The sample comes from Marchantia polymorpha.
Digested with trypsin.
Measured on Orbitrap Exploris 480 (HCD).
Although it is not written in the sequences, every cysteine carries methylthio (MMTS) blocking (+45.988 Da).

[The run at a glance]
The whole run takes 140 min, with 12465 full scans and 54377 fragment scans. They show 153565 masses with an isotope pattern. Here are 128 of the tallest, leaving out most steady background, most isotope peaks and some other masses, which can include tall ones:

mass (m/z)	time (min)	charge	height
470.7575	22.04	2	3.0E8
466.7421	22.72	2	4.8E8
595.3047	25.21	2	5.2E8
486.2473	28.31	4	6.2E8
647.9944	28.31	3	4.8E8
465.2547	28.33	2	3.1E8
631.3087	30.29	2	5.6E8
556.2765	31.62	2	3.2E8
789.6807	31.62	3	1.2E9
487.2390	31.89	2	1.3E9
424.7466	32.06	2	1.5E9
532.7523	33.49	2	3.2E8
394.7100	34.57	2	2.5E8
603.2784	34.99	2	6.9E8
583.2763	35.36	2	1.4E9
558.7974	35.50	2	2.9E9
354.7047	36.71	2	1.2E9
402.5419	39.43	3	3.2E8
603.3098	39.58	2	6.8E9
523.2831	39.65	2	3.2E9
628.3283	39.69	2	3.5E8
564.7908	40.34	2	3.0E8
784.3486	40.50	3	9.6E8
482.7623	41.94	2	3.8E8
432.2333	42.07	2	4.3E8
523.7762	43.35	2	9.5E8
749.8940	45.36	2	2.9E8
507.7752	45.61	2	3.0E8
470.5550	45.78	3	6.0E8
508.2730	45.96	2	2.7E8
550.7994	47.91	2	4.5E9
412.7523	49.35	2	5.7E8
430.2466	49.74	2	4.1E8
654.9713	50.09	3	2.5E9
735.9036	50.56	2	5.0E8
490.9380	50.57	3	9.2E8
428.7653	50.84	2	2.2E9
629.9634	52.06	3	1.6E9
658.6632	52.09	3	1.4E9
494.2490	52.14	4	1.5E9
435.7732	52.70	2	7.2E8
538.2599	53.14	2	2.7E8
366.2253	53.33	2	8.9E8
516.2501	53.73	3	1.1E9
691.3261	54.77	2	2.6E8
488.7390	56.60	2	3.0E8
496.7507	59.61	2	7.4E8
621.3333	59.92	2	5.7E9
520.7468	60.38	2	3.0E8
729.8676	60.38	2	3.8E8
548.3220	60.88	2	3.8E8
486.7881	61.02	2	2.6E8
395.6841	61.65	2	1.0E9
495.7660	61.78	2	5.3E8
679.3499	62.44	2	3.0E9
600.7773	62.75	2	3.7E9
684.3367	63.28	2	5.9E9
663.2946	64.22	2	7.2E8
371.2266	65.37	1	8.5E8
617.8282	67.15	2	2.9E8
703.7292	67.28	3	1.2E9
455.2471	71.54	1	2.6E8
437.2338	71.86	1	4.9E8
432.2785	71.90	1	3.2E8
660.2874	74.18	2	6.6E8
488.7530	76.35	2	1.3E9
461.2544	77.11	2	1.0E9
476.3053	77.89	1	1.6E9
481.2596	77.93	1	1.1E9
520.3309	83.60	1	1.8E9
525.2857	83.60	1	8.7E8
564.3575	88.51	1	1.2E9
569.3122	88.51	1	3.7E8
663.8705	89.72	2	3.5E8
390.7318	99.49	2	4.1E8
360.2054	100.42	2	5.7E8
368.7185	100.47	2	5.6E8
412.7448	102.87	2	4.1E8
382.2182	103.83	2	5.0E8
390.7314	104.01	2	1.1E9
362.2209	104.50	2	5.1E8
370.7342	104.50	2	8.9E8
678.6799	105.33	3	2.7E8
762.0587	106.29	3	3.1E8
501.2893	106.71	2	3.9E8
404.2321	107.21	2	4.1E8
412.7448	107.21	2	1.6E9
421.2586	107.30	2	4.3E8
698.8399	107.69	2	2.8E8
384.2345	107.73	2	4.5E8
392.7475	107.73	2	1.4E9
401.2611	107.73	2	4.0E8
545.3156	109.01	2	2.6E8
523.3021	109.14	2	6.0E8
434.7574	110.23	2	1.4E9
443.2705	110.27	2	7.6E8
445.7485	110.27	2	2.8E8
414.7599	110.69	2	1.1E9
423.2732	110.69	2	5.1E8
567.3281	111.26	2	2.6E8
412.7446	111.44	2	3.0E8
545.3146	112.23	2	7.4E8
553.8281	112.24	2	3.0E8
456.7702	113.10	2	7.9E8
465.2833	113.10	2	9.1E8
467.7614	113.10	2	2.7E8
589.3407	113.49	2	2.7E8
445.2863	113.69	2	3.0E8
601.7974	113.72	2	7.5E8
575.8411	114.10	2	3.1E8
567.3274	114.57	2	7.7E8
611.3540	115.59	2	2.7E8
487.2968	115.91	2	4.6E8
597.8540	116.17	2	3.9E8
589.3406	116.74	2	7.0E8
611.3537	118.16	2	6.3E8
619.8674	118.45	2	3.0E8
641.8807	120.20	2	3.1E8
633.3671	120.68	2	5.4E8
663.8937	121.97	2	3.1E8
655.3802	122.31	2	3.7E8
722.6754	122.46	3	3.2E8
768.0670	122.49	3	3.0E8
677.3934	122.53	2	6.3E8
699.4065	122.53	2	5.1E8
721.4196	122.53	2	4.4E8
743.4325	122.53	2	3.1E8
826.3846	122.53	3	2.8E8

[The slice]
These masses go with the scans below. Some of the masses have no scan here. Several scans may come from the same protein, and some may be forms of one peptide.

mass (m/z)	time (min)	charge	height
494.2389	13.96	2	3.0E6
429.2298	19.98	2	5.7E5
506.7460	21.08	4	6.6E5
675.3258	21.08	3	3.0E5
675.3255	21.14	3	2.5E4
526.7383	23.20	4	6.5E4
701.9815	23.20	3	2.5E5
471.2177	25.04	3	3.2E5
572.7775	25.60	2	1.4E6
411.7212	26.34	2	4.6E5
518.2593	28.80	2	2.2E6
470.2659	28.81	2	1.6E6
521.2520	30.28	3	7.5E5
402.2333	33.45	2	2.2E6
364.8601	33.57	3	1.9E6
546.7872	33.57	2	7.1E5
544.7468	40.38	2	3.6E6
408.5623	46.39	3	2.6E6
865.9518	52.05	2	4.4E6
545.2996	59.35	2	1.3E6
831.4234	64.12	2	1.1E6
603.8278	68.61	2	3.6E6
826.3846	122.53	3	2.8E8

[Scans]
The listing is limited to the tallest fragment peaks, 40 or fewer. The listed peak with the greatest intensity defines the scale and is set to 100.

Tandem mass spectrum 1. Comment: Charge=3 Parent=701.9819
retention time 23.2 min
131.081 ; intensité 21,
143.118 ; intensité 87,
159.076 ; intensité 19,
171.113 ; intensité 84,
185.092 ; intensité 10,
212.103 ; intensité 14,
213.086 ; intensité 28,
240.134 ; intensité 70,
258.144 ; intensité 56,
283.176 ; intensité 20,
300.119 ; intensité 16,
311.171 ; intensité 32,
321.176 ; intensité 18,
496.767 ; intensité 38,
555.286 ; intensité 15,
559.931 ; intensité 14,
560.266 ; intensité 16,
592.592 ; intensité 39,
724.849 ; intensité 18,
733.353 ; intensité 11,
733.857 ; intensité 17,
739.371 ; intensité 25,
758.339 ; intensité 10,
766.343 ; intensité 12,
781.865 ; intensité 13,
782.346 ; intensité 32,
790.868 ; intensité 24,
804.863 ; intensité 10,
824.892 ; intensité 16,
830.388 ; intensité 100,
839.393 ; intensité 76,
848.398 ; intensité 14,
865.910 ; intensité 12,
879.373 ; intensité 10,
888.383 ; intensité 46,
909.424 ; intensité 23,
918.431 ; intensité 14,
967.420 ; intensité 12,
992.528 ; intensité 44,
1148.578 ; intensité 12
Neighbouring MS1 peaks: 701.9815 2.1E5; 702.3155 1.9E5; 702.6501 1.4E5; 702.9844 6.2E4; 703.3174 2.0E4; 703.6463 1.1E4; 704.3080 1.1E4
Candidate peptides:
  VASAPDSTESS[Phospho]PRPSPHSSK (0.95)
Protein: Uncharacterized protein (Mp_1g20920, A0AAF6ASG5)
Identified fragments: 131.081 internal AS-CO, 143.118 a2, 159.076 internal AS, 171.113 b2, 185.092 internal PS, 213.086 internal PD, 240.134 b3-H2O, 258.144 b3, 300.119 internal PDS, 311.171 b4-H2O, 321.176 y3, 496.767 y9++, 555.286 y5, 733.353 y14-H3PO4++, 733.857 y14-H3PO4++ M+1, 739.371 y7, 782.346 y14++, 790.868 y15-H3PO4++, 839.393 y16-H3PO4++, 879.373 y16-H2O++, 888.383 y16++, 918.431 y18-H3PO4++, 967.420 y18++, 992.528 y9, 1148.578 y11-H3PO4

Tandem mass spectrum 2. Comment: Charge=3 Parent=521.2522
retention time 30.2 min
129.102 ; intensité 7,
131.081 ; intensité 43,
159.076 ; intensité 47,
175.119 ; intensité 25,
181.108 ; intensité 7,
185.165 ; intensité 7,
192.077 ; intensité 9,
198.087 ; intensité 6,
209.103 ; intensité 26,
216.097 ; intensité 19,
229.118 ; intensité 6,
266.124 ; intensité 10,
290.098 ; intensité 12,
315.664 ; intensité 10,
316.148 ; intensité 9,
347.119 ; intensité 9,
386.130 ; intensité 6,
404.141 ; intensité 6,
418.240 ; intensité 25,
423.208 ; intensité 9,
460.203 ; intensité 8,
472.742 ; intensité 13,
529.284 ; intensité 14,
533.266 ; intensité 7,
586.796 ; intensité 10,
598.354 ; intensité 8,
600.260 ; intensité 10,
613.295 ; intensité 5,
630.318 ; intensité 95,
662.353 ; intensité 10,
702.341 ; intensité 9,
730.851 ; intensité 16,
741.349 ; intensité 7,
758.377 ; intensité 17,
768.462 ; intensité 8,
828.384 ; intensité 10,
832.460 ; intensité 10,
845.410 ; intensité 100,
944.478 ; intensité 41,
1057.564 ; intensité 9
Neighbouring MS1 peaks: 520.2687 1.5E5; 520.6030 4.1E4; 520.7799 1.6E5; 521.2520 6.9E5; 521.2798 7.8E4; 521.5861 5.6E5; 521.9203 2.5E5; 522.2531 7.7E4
Candidate peptides:
  TGGSSDLVSQPDKDR (0.99)
Protein: Small acidic protein-like domain-containing protein (AXG93_2841s1210, A0A176WR45)
Identified fragments: 131.081 a2, 159.076 b2, 175.119 y1, 198.087 b3-H2O, 216.097 b3, 229.118 internal DL, 290.098 internal SSD, 315.664 y5++, 316.148 internal SDL, 347.119 internal GSSD, 418.240 y3, 423.208 y7++, 472.742 y8++, 529.284 y9++, 533.266 y4, 586.796 y10++, 600.260 b7-H2O, 613.295 y5-NH3, 630.318 y5, 702.341 y13++, 730.851 y14++, 741.349 y6-NH3, 758.377 y6, 828.384 y7-NH3, 845.410 y7, 944.478 y8, 1057.564 y9

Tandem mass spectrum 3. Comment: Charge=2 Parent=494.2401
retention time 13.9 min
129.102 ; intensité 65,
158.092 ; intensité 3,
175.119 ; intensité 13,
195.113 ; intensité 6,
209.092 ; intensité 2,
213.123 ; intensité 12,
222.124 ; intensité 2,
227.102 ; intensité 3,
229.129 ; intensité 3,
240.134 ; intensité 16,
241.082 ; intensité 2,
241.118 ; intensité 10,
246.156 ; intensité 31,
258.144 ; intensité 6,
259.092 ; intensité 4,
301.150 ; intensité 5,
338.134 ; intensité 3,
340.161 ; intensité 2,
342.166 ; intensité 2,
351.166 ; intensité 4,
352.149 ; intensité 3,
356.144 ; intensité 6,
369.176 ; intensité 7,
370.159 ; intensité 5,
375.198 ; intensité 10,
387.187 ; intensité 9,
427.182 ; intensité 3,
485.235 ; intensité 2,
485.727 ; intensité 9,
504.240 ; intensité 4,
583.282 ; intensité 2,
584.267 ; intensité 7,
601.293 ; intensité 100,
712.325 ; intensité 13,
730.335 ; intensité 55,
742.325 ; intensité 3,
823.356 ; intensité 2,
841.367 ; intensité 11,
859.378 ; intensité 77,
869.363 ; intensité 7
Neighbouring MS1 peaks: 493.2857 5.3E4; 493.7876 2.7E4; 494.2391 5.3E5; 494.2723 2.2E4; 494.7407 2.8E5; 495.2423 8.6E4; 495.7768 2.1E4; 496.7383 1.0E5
Candidate peptides:
  SDLAPEEAR (0.99)
Protein: Equilibrative nucleoside transporter (Mp_1g01810, A0AAF6AKH7)
Identified fragments: 158.092 y1-NH3, 175.119 y1, 229.129 y2-NH3, 246.156 y2, 301.150 y5++, 338.134 internal PEE-H2O, 356.144 internal PEE, 369.176 b4-H2O, 375.198 y3, 387.187 b4, 427.182 internal APEE, 485.235 precursor-H2O++, 485.727 precursor-NH3++, 504.240 y4, 583.282 y5-H2O, 584.267 y5-NH3, 601.293 y5, 742.325 b7

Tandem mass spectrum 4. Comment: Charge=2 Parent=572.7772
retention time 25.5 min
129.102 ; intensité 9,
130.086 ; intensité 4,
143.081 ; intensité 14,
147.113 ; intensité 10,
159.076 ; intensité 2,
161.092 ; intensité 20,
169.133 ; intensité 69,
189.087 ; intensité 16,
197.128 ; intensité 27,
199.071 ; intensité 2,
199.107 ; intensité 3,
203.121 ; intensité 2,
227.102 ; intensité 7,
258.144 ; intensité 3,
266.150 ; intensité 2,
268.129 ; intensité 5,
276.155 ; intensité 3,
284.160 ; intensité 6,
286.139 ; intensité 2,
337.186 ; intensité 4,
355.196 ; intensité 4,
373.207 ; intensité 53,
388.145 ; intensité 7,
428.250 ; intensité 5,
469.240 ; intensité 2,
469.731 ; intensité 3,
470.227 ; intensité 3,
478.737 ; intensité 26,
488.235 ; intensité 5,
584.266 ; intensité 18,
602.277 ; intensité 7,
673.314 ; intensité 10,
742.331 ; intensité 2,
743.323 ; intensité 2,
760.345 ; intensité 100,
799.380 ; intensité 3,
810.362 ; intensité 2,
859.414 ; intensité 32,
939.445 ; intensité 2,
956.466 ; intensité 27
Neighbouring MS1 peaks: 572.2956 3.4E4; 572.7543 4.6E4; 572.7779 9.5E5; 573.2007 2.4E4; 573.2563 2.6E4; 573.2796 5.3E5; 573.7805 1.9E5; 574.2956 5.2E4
Candidate peptides:
  STPVSANDPEK (0.99)
Protein: Small acidic protein-like domain-containing protein (AXG93_2841s1210, A0A176WR45)
Identified fragments: 129.102 y1-H2O, 130.086 y1-NH3, 147.113 y1, 159.076 internal SA, 161.092 a2, 169.133 internal PV-CO, 189.087 b2, 197.128 internal PV, 199.107 internal TP, 227.102 internal PE, 258.144 a3, 266.150 internal PVS-H2O, 268.129 b3-H2O, 276.155 y2, 284.160 internal PVS, 286.139 b3, 355.196 y3-H2O, 373.207 y3, 388.145 internal SAND, 469.240 internal PVSAN, 469.731 y9-H2O++, 470.227 y4-H2O, 478.737 y9++, 488.235 y4, 584.266 y5-H2O, 602.277 y5, 673.314 y6, 742.331 y7-H2O, 743.323 y7-NH3, 760.345 y7, 859.414 y8, 939.445 y9-NH3, 956.466 y9

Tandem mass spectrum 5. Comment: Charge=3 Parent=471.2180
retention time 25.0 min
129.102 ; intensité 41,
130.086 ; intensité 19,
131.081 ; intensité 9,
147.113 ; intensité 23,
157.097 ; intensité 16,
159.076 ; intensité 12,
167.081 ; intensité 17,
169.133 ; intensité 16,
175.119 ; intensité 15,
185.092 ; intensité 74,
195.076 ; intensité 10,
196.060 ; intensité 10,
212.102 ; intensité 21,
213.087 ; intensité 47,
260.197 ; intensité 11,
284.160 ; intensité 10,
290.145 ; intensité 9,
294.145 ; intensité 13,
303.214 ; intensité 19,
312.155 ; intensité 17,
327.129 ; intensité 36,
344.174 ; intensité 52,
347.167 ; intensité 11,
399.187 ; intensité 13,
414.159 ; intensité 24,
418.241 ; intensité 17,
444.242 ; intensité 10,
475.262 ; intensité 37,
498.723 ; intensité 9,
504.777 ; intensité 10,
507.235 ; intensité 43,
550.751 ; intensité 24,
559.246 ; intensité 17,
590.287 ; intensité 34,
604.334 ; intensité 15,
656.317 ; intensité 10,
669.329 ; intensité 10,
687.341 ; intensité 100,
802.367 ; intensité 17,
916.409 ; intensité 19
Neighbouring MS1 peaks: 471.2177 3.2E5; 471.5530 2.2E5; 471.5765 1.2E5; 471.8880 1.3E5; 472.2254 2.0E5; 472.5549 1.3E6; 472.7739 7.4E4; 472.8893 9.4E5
Candidate peptides:
  DPVSPNDPDGDRK (0.99)
Protein: Small acidic protein-like domain-containing protein (AXG93_2841s1210, A0A176WR45)
Identified fragments: 129.102 y1-H2O, 130.086 y1-NH3, 147.113 y1, 185.092 a2, 195.076 b2-H2O, 212.102 internal PN, 213.087 b2, 284.160 a3, 294.145 b3-H2O, 303.214 y2, 312.155 b3, 327.129 internal PND, 344.174 y6++, 399.187 b4, 414.159 internal SPND, 418.241 y3, 475.262 y4, 498.723 y9-NH3++, 507.235 y9++, 550.751 y10++, 590.287 y5, 669.329 y6-H2O, 687.341 y6, 802.367 y7, 916.409 y8

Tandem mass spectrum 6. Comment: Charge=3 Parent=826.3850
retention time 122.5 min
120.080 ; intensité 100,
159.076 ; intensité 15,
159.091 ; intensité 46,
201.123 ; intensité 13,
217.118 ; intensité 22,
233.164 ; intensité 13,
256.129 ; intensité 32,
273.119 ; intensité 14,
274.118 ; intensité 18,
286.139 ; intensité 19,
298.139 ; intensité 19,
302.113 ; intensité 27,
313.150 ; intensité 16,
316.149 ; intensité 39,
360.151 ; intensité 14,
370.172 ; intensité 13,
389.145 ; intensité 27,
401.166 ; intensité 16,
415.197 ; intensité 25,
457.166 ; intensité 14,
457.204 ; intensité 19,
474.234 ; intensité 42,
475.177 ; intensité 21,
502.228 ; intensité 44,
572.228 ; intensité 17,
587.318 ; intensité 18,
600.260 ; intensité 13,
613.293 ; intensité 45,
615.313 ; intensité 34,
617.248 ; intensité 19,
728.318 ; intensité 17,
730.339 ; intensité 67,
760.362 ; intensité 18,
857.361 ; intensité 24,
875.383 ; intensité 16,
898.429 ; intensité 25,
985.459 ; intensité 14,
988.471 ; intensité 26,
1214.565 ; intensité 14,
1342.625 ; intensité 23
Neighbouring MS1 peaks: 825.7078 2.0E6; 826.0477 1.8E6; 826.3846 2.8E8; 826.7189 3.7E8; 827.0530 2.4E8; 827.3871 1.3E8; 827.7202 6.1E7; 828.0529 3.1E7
Candidate peptides: none found

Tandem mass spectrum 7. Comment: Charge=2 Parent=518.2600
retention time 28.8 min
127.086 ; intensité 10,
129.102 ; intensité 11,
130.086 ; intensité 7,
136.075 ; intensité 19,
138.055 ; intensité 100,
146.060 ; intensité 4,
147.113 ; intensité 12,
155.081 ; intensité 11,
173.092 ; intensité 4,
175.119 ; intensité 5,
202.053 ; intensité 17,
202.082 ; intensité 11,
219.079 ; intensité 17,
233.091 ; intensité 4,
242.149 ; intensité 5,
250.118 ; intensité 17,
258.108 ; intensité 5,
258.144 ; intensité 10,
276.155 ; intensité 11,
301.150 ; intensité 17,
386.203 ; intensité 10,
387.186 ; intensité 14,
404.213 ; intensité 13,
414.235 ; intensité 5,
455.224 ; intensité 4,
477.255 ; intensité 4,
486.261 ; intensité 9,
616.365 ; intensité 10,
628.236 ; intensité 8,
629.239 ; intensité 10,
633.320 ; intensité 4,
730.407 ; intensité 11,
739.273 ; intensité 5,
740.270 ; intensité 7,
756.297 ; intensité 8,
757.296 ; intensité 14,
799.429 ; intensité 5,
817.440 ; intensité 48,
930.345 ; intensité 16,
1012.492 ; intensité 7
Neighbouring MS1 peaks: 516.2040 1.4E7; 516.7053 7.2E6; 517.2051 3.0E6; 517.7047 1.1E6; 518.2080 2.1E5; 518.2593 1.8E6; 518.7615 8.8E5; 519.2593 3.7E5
Candidate peptides:
  AM[Oxidation]SNVLQEK (0.99)
Protein: Uncharacterized protein (Mp_1g20920, A0AAF6ASG5)
Identified fragments: 129.102 y1-H2O, 130.086 y1-NH3, 147.113 y1, 155.081 b2-CH4SO, 219.079 b2, 258.144 y2-H2O, 276.155 y2, 301.150 internal SNV, 386.203 y3-H2O, 387.186 y3-NH3, 404.213 y3, 414.235 internal SNVL, 455.224 b5-CH4SO, 486.261 precursor-CH4SO++, 616.365 y5, 730.407 y6, 799.429 y7-H2O, 817.440 y7

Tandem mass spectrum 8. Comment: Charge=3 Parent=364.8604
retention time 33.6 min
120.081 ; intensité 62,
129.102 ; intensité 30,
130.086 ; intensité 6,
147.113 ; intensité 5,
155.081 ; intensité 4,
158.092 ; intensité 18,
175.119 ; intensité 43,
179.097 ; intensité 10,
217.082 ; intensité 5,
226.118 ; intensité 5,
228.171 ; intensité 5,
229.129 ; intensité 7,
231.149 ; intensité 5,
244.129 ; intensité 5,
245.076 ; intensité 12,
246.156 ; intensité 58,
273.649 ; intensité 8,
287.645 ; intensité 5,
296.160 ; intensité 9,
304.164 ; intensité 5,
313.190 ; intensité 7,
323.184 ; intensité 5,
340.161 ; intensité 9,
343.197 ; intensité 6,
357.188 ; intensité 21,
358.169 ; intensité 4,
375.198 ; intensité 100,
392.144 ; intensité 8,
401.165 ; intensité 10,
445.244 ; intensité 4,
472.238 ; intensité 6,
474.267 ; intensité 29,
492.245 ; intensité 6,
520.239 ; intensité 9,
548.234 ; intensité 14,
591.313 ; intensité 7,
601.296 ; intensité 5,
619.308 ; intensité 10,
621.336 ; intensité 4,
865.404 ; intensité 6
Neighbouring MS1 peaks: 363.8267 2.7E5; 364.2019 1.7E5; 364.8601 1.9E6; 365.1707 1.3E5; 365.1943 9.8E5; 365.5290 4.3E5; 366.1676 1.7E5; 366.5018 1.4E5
Candidate peptides:
  VKDEFVEAR (0.98)
Protein: Small acidic protein-like domain-containing protein (AXG93_2841s1210, A0A176WR45)
Identified fragments: 120.081 imm. F, 158.092 y1-NH3, 175.119 y1, 179.097 y3-H2O++, 217.082 internal DE-CO, 228.171 b2, 229.129 y2-NH3, 244.129 internal KD, 245.076 internal DE, 246.156 y2, 343.197 b3, 357.188 y3-H2O, 358.169 y3-NH3, 375.198 y3, 392.144 internal DEF, 472.238 b4, 474.267 y4, 520.239 internal KDEF, 591.313 a5, 601.296 b5-H2O, 619.308 b5, 621.336 y5, 865.404 y7

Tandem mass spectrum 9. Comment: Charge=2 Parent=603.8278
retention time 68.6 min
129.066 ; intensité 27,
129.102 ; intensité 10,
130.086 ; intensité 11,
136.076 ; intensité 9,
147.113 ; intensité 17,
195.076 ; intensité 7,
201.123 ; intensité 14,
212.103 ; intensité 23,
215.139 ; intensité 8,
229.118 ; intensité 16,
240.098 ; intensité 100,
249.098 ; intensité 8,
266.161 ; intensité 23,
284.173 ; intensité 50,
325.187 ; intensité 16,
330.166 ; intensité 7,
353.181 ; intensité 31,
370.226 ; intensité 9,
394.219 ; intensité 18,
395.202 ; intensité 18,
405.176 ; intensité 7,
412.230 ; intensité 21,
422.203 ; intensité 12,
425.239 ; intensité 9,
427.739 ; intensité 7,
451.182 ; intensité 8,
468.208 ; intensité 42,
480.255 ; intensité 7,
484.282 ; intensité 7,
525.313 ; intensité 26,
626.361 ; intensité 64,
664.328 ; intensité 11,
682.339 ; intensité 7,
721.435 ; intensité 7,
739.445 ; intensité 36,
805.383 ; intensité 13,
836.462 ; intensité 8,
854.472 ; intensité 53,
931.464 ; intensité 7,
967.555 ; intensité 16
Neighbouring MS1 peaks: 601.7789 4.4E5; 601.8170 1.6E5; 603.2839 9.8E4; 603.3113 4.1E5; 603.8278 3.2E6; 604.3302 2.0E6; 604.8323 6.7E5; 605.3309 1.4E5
Candidate peptides:
  [Gln->pyro-Glu]-QQLDLTIQHK (0.99)
Protein: Uncharacterized protein (Mp_1g20920, A0AAF6ASG5)
Identified fragments: 129.102 y1-H2O, 130.086 y1-NH3, 147.113 y1, 201.123 internal LD-CO, 212.103 a2, 215.139 internal LT, 229.118 internal LD, 240.098 b2, 266.161 y2-H2O, 284.173 y2, 325.187 a3, 330.166 internal DLT, 353.181 b3, 370.226 y6++, 394.219 y3-H2O, 395.202 y3-NH3, 412.230 y3, 427.739 y7++, 451.182 b4-NH3, 468.208 b4, 480.255 internal TIQH, 484.282 y8++, 525.313 y4, 626.361 y5, 664.328 b6-H2O, 682.339 b6, 721.435 y6-H2O, 739.445 y6, 836.462 y7-H2O, 854.472 y7, 967.555 y8

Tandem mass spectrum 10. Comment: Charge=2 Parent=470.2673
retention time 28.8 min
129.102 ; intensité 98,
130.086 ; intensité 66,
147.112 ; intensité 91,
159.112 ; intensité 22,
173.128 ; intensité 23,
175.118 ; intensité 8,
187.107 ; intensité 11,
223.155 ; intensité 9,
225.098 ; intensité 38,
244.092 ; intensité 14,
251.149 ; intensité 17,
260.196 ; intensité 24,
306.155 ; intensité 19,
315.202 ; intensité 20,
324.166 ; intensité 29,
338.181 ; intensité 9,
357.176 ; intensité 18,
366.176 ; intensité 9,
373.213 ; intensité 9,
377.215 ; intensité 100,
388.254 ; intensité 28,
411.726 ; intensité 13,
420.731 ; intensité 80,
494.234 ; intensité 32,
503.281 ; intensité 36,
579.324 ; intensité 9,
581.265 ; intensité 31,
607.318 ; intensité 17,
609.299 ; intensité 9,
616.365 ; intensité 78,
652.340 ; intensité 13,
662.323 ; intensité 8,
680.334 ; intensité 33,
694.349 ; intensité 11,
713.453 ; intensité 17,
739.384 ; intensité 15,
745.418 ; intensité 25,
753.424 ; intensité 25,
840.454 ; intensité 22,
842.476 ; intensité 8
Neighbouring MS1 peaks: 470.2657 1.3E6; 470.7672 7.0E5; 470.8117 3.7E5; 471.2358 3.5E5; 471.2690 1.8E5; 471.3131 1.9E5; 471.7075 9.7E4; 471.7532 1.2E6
Candidate peptides:
  VSHLDGALK (0.99)
Protein: Uncharacterized protein (Mp_1g20920, A0AAF6ASG5)
Identified fragments: 129.102 y1-H2O, 130.086 y1-NH3, 147.112 y1, 159.112 a2, 187.107 b2, 223.155 internal HL-CO, 225.098 internal SH, 244.092 internal DGA, 251.149 internal HL, 260.196 y2, 306.155 b3-H2O, 324.166 b3, 338.181 internal SHL, 357.176 internal LDGA, 366.176 internal HLD, 377.215 y7++, 388.254 y4, 411.726 y8-H2O++, 420.731 y8++, 503.281 y5, 609.299 b6, 616.365 y6, 652.340 a7, 662.323 b7-H2O, 680.334 b7, 753.424 y7, 840.454 y8

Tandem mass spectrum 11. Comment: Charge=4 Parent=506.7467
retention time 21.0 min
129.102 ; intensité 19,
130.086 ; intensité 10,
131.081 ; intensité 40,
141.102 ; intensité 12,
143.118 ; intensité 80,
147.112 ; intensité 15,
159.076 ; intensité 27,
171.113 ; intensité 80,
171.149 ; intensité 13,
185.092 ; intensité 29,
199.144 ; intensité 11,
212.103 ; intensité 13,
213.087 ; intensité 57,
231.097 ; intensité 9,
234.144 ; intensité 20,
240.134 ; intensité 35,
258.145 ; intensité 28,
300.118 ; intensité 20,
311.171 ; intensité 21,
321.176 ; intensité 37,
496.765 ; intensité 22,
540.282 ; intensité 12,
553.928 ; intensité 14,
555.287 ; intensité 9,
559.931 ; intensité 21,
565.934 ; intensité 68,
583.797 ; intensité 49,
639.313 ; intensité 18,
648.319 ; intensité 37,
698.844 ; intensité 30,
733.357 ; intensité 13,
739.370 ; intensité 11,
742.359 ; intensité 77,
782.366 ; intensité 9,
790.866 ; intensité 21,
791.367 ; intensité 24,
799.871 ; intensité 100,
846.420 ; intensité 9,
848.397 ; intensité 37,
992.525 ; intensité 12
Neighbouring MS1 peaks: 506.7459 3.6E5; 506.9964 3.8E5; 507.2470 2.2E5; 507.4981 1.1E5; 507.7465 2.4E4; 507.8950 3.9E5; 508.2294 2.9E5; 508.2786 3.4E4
Against scan 1, the neutral mass is about 79.97 Da lighter. Shared peaks include that scan's b2, b3, y3, y5, y7, y9 and y9++. Moved by the same mass, divided by the ion's charge: scan 1's y14++ to 742.359, y16++ to 848.397.
Candidate peptides:
  VASAPDSTESSPRPSPHSSK (0.99)
Protein: Uncharacterized protein (Mp_1g20920, A0AAF6ASG5)
Identified fragments: 129.102 y1-H2O, 130.086 y1-NH3, 131.081 internal AS-CO, 143.118 a2, 147.112 y1, 159.076 internal AS, 171.113 b2, 185.092 internal SP, 213.087 internal PD, 231.097 internal TE, 234.144 y2, 240.134 b3-H2O, 258.145 b3, 300.118 internal PDS, 311.171 b4-H2O, 321.176 y3, 496.765 y9++, 540.282 y10++, 555.287 y5, 565.934 y16+++, 583.797 y11++, 639.313 y12-H2O++, 648.319 y12++, 698.844 y13++, 733.357 y14-H2O++, 739.370 y7, 742.359 y14++, 790.866 y15-H2O++, 791.367 y15-H2O++ M+1, 799.871 y15++, 848.397 y16++, 992.525 y9

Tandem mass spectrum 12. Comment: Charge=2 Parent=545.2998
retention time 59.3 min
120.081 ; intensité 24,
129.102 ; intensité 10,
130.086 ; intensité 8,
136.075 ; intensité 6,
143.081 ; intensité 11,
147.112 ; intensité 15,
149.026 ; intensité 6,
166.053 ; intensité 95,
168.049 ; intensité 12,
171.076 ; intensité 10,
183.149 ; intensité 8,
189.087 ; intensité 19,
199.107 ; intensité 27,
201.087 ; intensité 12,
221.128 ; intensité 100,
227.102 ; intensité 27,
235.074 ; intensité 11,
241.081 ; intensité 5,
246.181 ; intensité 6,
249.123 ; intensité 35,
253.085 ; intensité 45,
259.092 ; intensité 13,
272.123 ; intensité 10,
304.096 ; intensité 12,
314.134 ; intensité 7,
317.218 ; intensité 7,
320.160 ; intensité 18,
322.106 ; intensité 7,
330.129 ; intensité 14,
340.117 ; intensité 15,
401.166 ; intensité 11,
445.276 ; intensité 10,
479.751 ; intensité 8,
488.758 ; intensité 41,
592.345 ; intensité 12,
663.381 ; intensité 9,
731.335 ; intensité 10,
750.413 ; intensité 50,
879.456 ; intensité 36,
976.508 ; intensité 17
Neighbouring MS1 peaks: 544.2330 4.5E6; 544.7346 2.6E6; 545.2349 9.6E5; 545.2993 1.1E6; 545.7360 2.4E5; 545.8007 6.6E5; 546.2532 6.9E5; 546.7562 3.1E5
Candidate peptides:
  IPESAFGAAVK (0.99)
Protein: Protein transport protein Sec24-like CEF (Mp_7g13350, A0AAF6BZ51)
Identified fragments: 120.081 imm. F, 129.102 y1-H2O, 130.086 y1-NH3, 147.112 y1, 183.149 a2, 246.181 y2, 314.134 internal PES, 317.218 y3, 445.276 y5, 479.751 y10-H2O++, 488.758 y10++, 592.345 y6, 663.381 y7, 750.413 y8, 879.456 y9, 976.508 y10

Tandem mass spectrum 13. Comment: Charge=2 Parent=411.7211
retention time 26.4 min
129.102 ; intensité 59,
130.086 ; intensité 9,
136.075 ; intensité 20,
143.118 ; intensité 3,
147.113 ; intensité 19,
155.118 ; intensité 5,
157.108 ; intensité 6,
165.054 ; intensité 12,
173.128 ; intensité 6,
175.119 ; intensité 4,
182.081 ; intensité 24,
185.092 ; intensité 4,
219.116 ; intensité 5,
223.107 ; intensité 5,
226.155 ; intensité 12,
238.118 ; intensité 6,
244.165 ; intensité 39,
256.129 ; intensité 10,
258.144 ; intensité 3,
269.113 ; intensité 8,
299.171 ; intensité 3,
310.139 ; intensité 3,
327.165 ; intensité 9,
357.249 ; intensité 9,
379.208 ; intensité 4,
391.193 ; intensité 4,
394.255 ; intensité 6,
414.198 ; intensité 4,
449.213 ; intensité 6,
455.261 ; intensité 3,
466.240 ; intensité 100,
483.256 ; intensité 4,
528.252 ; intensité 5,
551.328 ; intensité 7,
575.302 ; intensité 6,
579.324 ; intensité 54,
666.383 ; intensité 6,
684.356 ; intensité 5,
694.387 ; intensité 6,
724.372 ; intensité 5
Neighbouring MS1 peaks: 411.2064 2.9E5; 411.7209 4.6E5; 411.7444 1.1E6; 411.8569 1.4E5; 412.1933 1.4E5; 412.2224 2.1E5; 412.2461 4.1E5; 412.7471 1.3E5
Candidate peptides: no confident match

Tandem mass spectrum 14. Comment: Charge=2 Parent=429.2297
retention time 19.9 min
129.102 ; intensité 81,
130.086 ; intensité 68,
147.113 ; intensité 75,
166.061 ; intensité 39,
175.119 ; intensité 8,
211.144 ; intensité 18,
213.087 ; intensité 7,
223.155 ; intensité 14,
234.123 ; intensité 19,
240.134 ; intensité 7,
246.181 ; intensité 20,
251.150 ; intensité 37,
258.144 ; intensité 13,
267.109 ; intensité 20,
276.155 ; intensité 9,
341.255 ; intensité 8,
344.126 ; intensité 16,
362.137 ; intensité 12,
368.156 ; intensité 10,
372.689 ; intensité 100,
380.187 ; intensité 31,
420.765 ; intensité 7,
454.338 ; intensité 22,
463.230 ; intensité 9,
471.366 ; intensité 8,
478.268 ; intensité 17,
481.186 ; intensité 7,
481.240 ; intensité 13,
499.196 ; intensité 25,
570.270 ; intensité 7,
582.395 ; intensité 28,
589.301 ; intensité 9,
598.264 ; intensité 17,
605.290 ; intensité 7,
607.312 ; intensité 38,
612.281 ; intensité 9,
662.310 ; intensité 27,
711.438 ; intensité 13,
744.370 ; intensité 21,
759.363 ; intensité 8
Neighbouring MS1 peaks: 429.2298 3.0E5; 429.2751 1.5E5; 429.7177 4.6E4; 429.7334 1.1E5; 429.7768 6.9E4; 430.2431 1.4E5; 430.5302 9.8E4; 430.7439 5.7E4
Candidate peptides:
  IHETMVK (0.99)
Protein: Uncharacterized protein (Mp_1g20920, A0AAF6ASG5)
Identified fragments: 129.102 y1-H2O, 130.086 y1-NH3, 147.113 y1, 223.155 a2, 246.181 y2, 251.150 b2, 267.109 internal HE, 344.126 internal ETM-H2O, 362.137 internal ETM, 368.156 internal HET, 372.689 y6++, 463.230 b4-H2O, 478.268 y4, 481.240 b4, 499.196 internal HETM, 589.301 y5-H2O, 607.312 y5, 612.281 b5, 744.370 y6

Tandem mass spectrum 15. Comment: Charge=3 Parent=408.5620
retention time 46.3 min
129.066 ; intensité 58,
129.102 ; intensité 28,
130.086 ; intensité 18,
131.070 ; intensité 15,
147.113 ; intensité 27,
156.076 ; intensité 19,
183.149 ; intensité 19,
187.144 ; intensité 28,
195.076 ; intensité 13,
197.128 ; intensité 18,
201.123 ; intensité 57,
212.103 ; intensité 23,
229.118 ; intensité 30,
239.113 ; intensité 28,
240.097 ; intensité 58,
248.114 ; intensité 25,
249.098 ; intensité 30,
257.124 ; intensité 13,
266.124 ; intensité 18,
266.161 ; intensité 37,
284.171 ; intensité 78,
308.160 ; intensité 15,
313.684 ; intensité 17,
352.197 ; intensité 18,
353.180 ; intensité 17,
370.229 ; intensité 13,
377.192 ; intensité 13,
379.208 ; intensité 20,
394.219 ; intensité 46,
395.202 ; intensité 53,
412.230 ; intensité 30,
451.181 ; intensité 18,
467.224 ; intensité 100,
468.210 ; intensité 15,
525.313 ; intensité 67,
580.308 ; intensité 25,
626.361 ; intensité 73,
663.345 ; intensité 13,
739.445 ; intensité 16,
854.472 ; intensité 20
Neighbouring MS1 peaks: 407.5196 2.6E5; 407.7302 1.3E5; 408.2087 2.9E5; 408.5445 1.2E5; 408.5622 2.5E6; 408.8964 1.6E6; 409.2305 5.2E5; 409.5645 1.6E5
Against scan 9, the neutral mass is about 17.02 Da heavier. Shared peaks include scan 9's y1, y2, y3, y4, y5, y6, y6++ and y7. Shifted by that mass: that scan's b2 to 257.124.
Candidate peptides:
  QQLDLTIQHK (0.99)
Protein: Uncharacterized protein (Mp_1g20920, A0AAF6ASG5)
Identified fragments: 129.102 y1-H2O, 130.086 y1-NH3, 147.113 y1, 201.123 internal LD-CO, 229.118 internal LD, 239.113 b2-H2O, 240.097 b2-NH3, 257.124 b2, 266.124 internal QH, 266.161 y2-H2O, 284.171 y2, 313.684 y5++, 352.197 b3-H2O, 353.180 b3-NH3, 370.229 y6++, 379.208 internal IQH, 394.219 y3-H2O, 395.202 y3-NH3, 412.230 y3, 467.224 b4-H2O, 468.210 b4-NH3, 525.313 y4, 580.308 b5-H2O, 626.361 y5, 739.445 y6, 854.472 y7

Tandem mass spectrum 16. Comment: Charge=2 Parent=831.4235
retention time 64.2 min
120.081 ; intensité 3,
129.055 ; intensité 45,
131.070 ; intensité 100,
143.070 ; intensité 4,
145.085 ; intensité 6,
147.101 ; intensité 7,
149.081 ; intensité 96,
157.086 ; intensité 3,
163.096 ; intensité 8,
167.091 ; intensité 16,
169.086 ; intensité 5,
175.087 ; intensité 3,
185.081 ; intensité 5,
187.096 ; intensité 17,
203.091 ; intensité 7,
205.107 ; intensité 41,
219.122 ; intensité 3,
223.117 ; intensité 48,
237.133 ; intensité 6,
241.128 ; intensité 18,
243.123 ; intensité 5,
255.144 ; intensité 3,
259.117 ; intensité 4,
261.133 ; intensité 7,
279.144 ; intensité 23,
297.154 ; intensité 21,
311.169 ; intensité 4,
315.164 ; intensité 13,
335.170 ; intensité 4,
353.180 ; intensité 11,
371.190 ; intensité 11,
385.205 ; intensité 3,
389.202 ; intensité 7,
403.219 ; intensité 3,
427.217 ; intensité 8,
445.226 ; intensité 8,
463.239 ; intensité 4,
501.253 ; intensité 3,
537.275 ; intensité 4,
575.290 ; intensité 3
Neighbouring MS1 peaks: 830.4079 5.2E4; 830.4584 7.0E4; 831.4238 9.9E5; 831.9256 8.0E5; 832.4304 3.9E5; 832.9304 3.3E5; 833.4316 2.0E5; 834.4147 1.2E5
Candidate peptides: unidentified

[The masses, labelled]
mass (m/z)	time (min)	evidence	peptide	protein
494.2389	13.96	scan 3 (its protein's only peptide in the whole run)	SDLAPEEAR	Equilibrative nucleoside transporter (A0AAF6AKH7) (rests on one peptide)
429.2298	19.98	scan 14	IHETMVK	Uncharacterized protein (A0AAF6ASG5)
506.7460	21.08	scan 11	VASAPDSTESSPRPSPHSSK	Uncharacterized protein (A0AAF6ASG5)
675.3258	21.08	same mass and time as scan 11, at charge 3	VASAPDSTESSPRPSPHSSK	Uncharacterized protein (A0AAF6ASG5)
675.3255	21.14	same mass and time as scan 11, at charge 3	VASAPDSTESSPRPSPHSSK	Uncharacterized protein (A0AAF6ASG5)
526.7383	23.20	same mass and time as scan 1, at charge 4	VASAPDSTESS[Phospho]PRPSPHSSK	Uncharacterized protein (A0AAF6ASG5)
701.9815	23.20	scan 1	VASAPDSTESS[Phospho]PRPSPHSSK	Uncharacterized protein (A0AAF6ASG5)
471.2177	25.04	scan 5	DPVSPNDPDGDRK	Small acidic protein-like domain-containing protein (A0A176WR45)
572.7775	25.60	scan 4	STPVSANDPEK	Small acidic protein-like domain-containing protein (A0A176WR45)
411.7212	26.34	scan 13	not assigned	-
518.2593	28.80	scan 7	AM[Oxidation]SNVLQEK	Uncharacterized protein (A0AAF6ASG5)
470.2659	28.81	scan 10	VSHLDGALK	Uncharacterized protein (A0AAF6ASG5)
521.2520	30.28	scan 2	TGGSSDLVSQPDKDR	Small acidic protein-like domain-containing protein (A0A176WR45)
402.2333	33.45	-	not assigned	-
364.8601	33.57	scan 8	VKDEFVEAR	Small acidic protein-like domain-containing protein (A0A176WR45)
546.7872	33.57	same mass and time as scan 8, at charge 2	VKDEFVEAR	Small acidic protein-like domain-containing protein (A0A176WR45)
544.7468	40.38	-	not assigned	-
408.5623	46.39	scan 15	QQLDLTIQHK	Uncharacterized protein (A0AAF6ASG5)
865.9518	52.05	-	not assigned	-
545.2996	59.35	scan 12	IPESAFGAAVK	Protein transport protein Sec24-like CEF (A0AAF6BZ51)
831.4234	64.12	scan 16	not assigned	-
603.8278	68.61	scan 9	[Gln->pyro-Glu]-QQLDLTIQHK	Uncharacterized protein (A0AAF6ASG5)
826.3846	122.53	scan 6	not assigned	-

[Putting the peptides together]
- Scans 1, 7, 9, 10, 11, 14 and 15: 5 peptides of Uncharacterized protein (Mp_1g20920, A0AAF6ASG5). These scans cover residues 18-37, 142-151, 158-166, 183-189 and 228-236 of its 1229 residues.
- Scans 2, 4, 5 and 8: 4 peptides of Small acidic protein-like domain-containing protein (AXG93_2841s1210, A0A176WR45). These scans cover residues 433-445, 596-604, 660-674 and 754-764 of its 961 residues.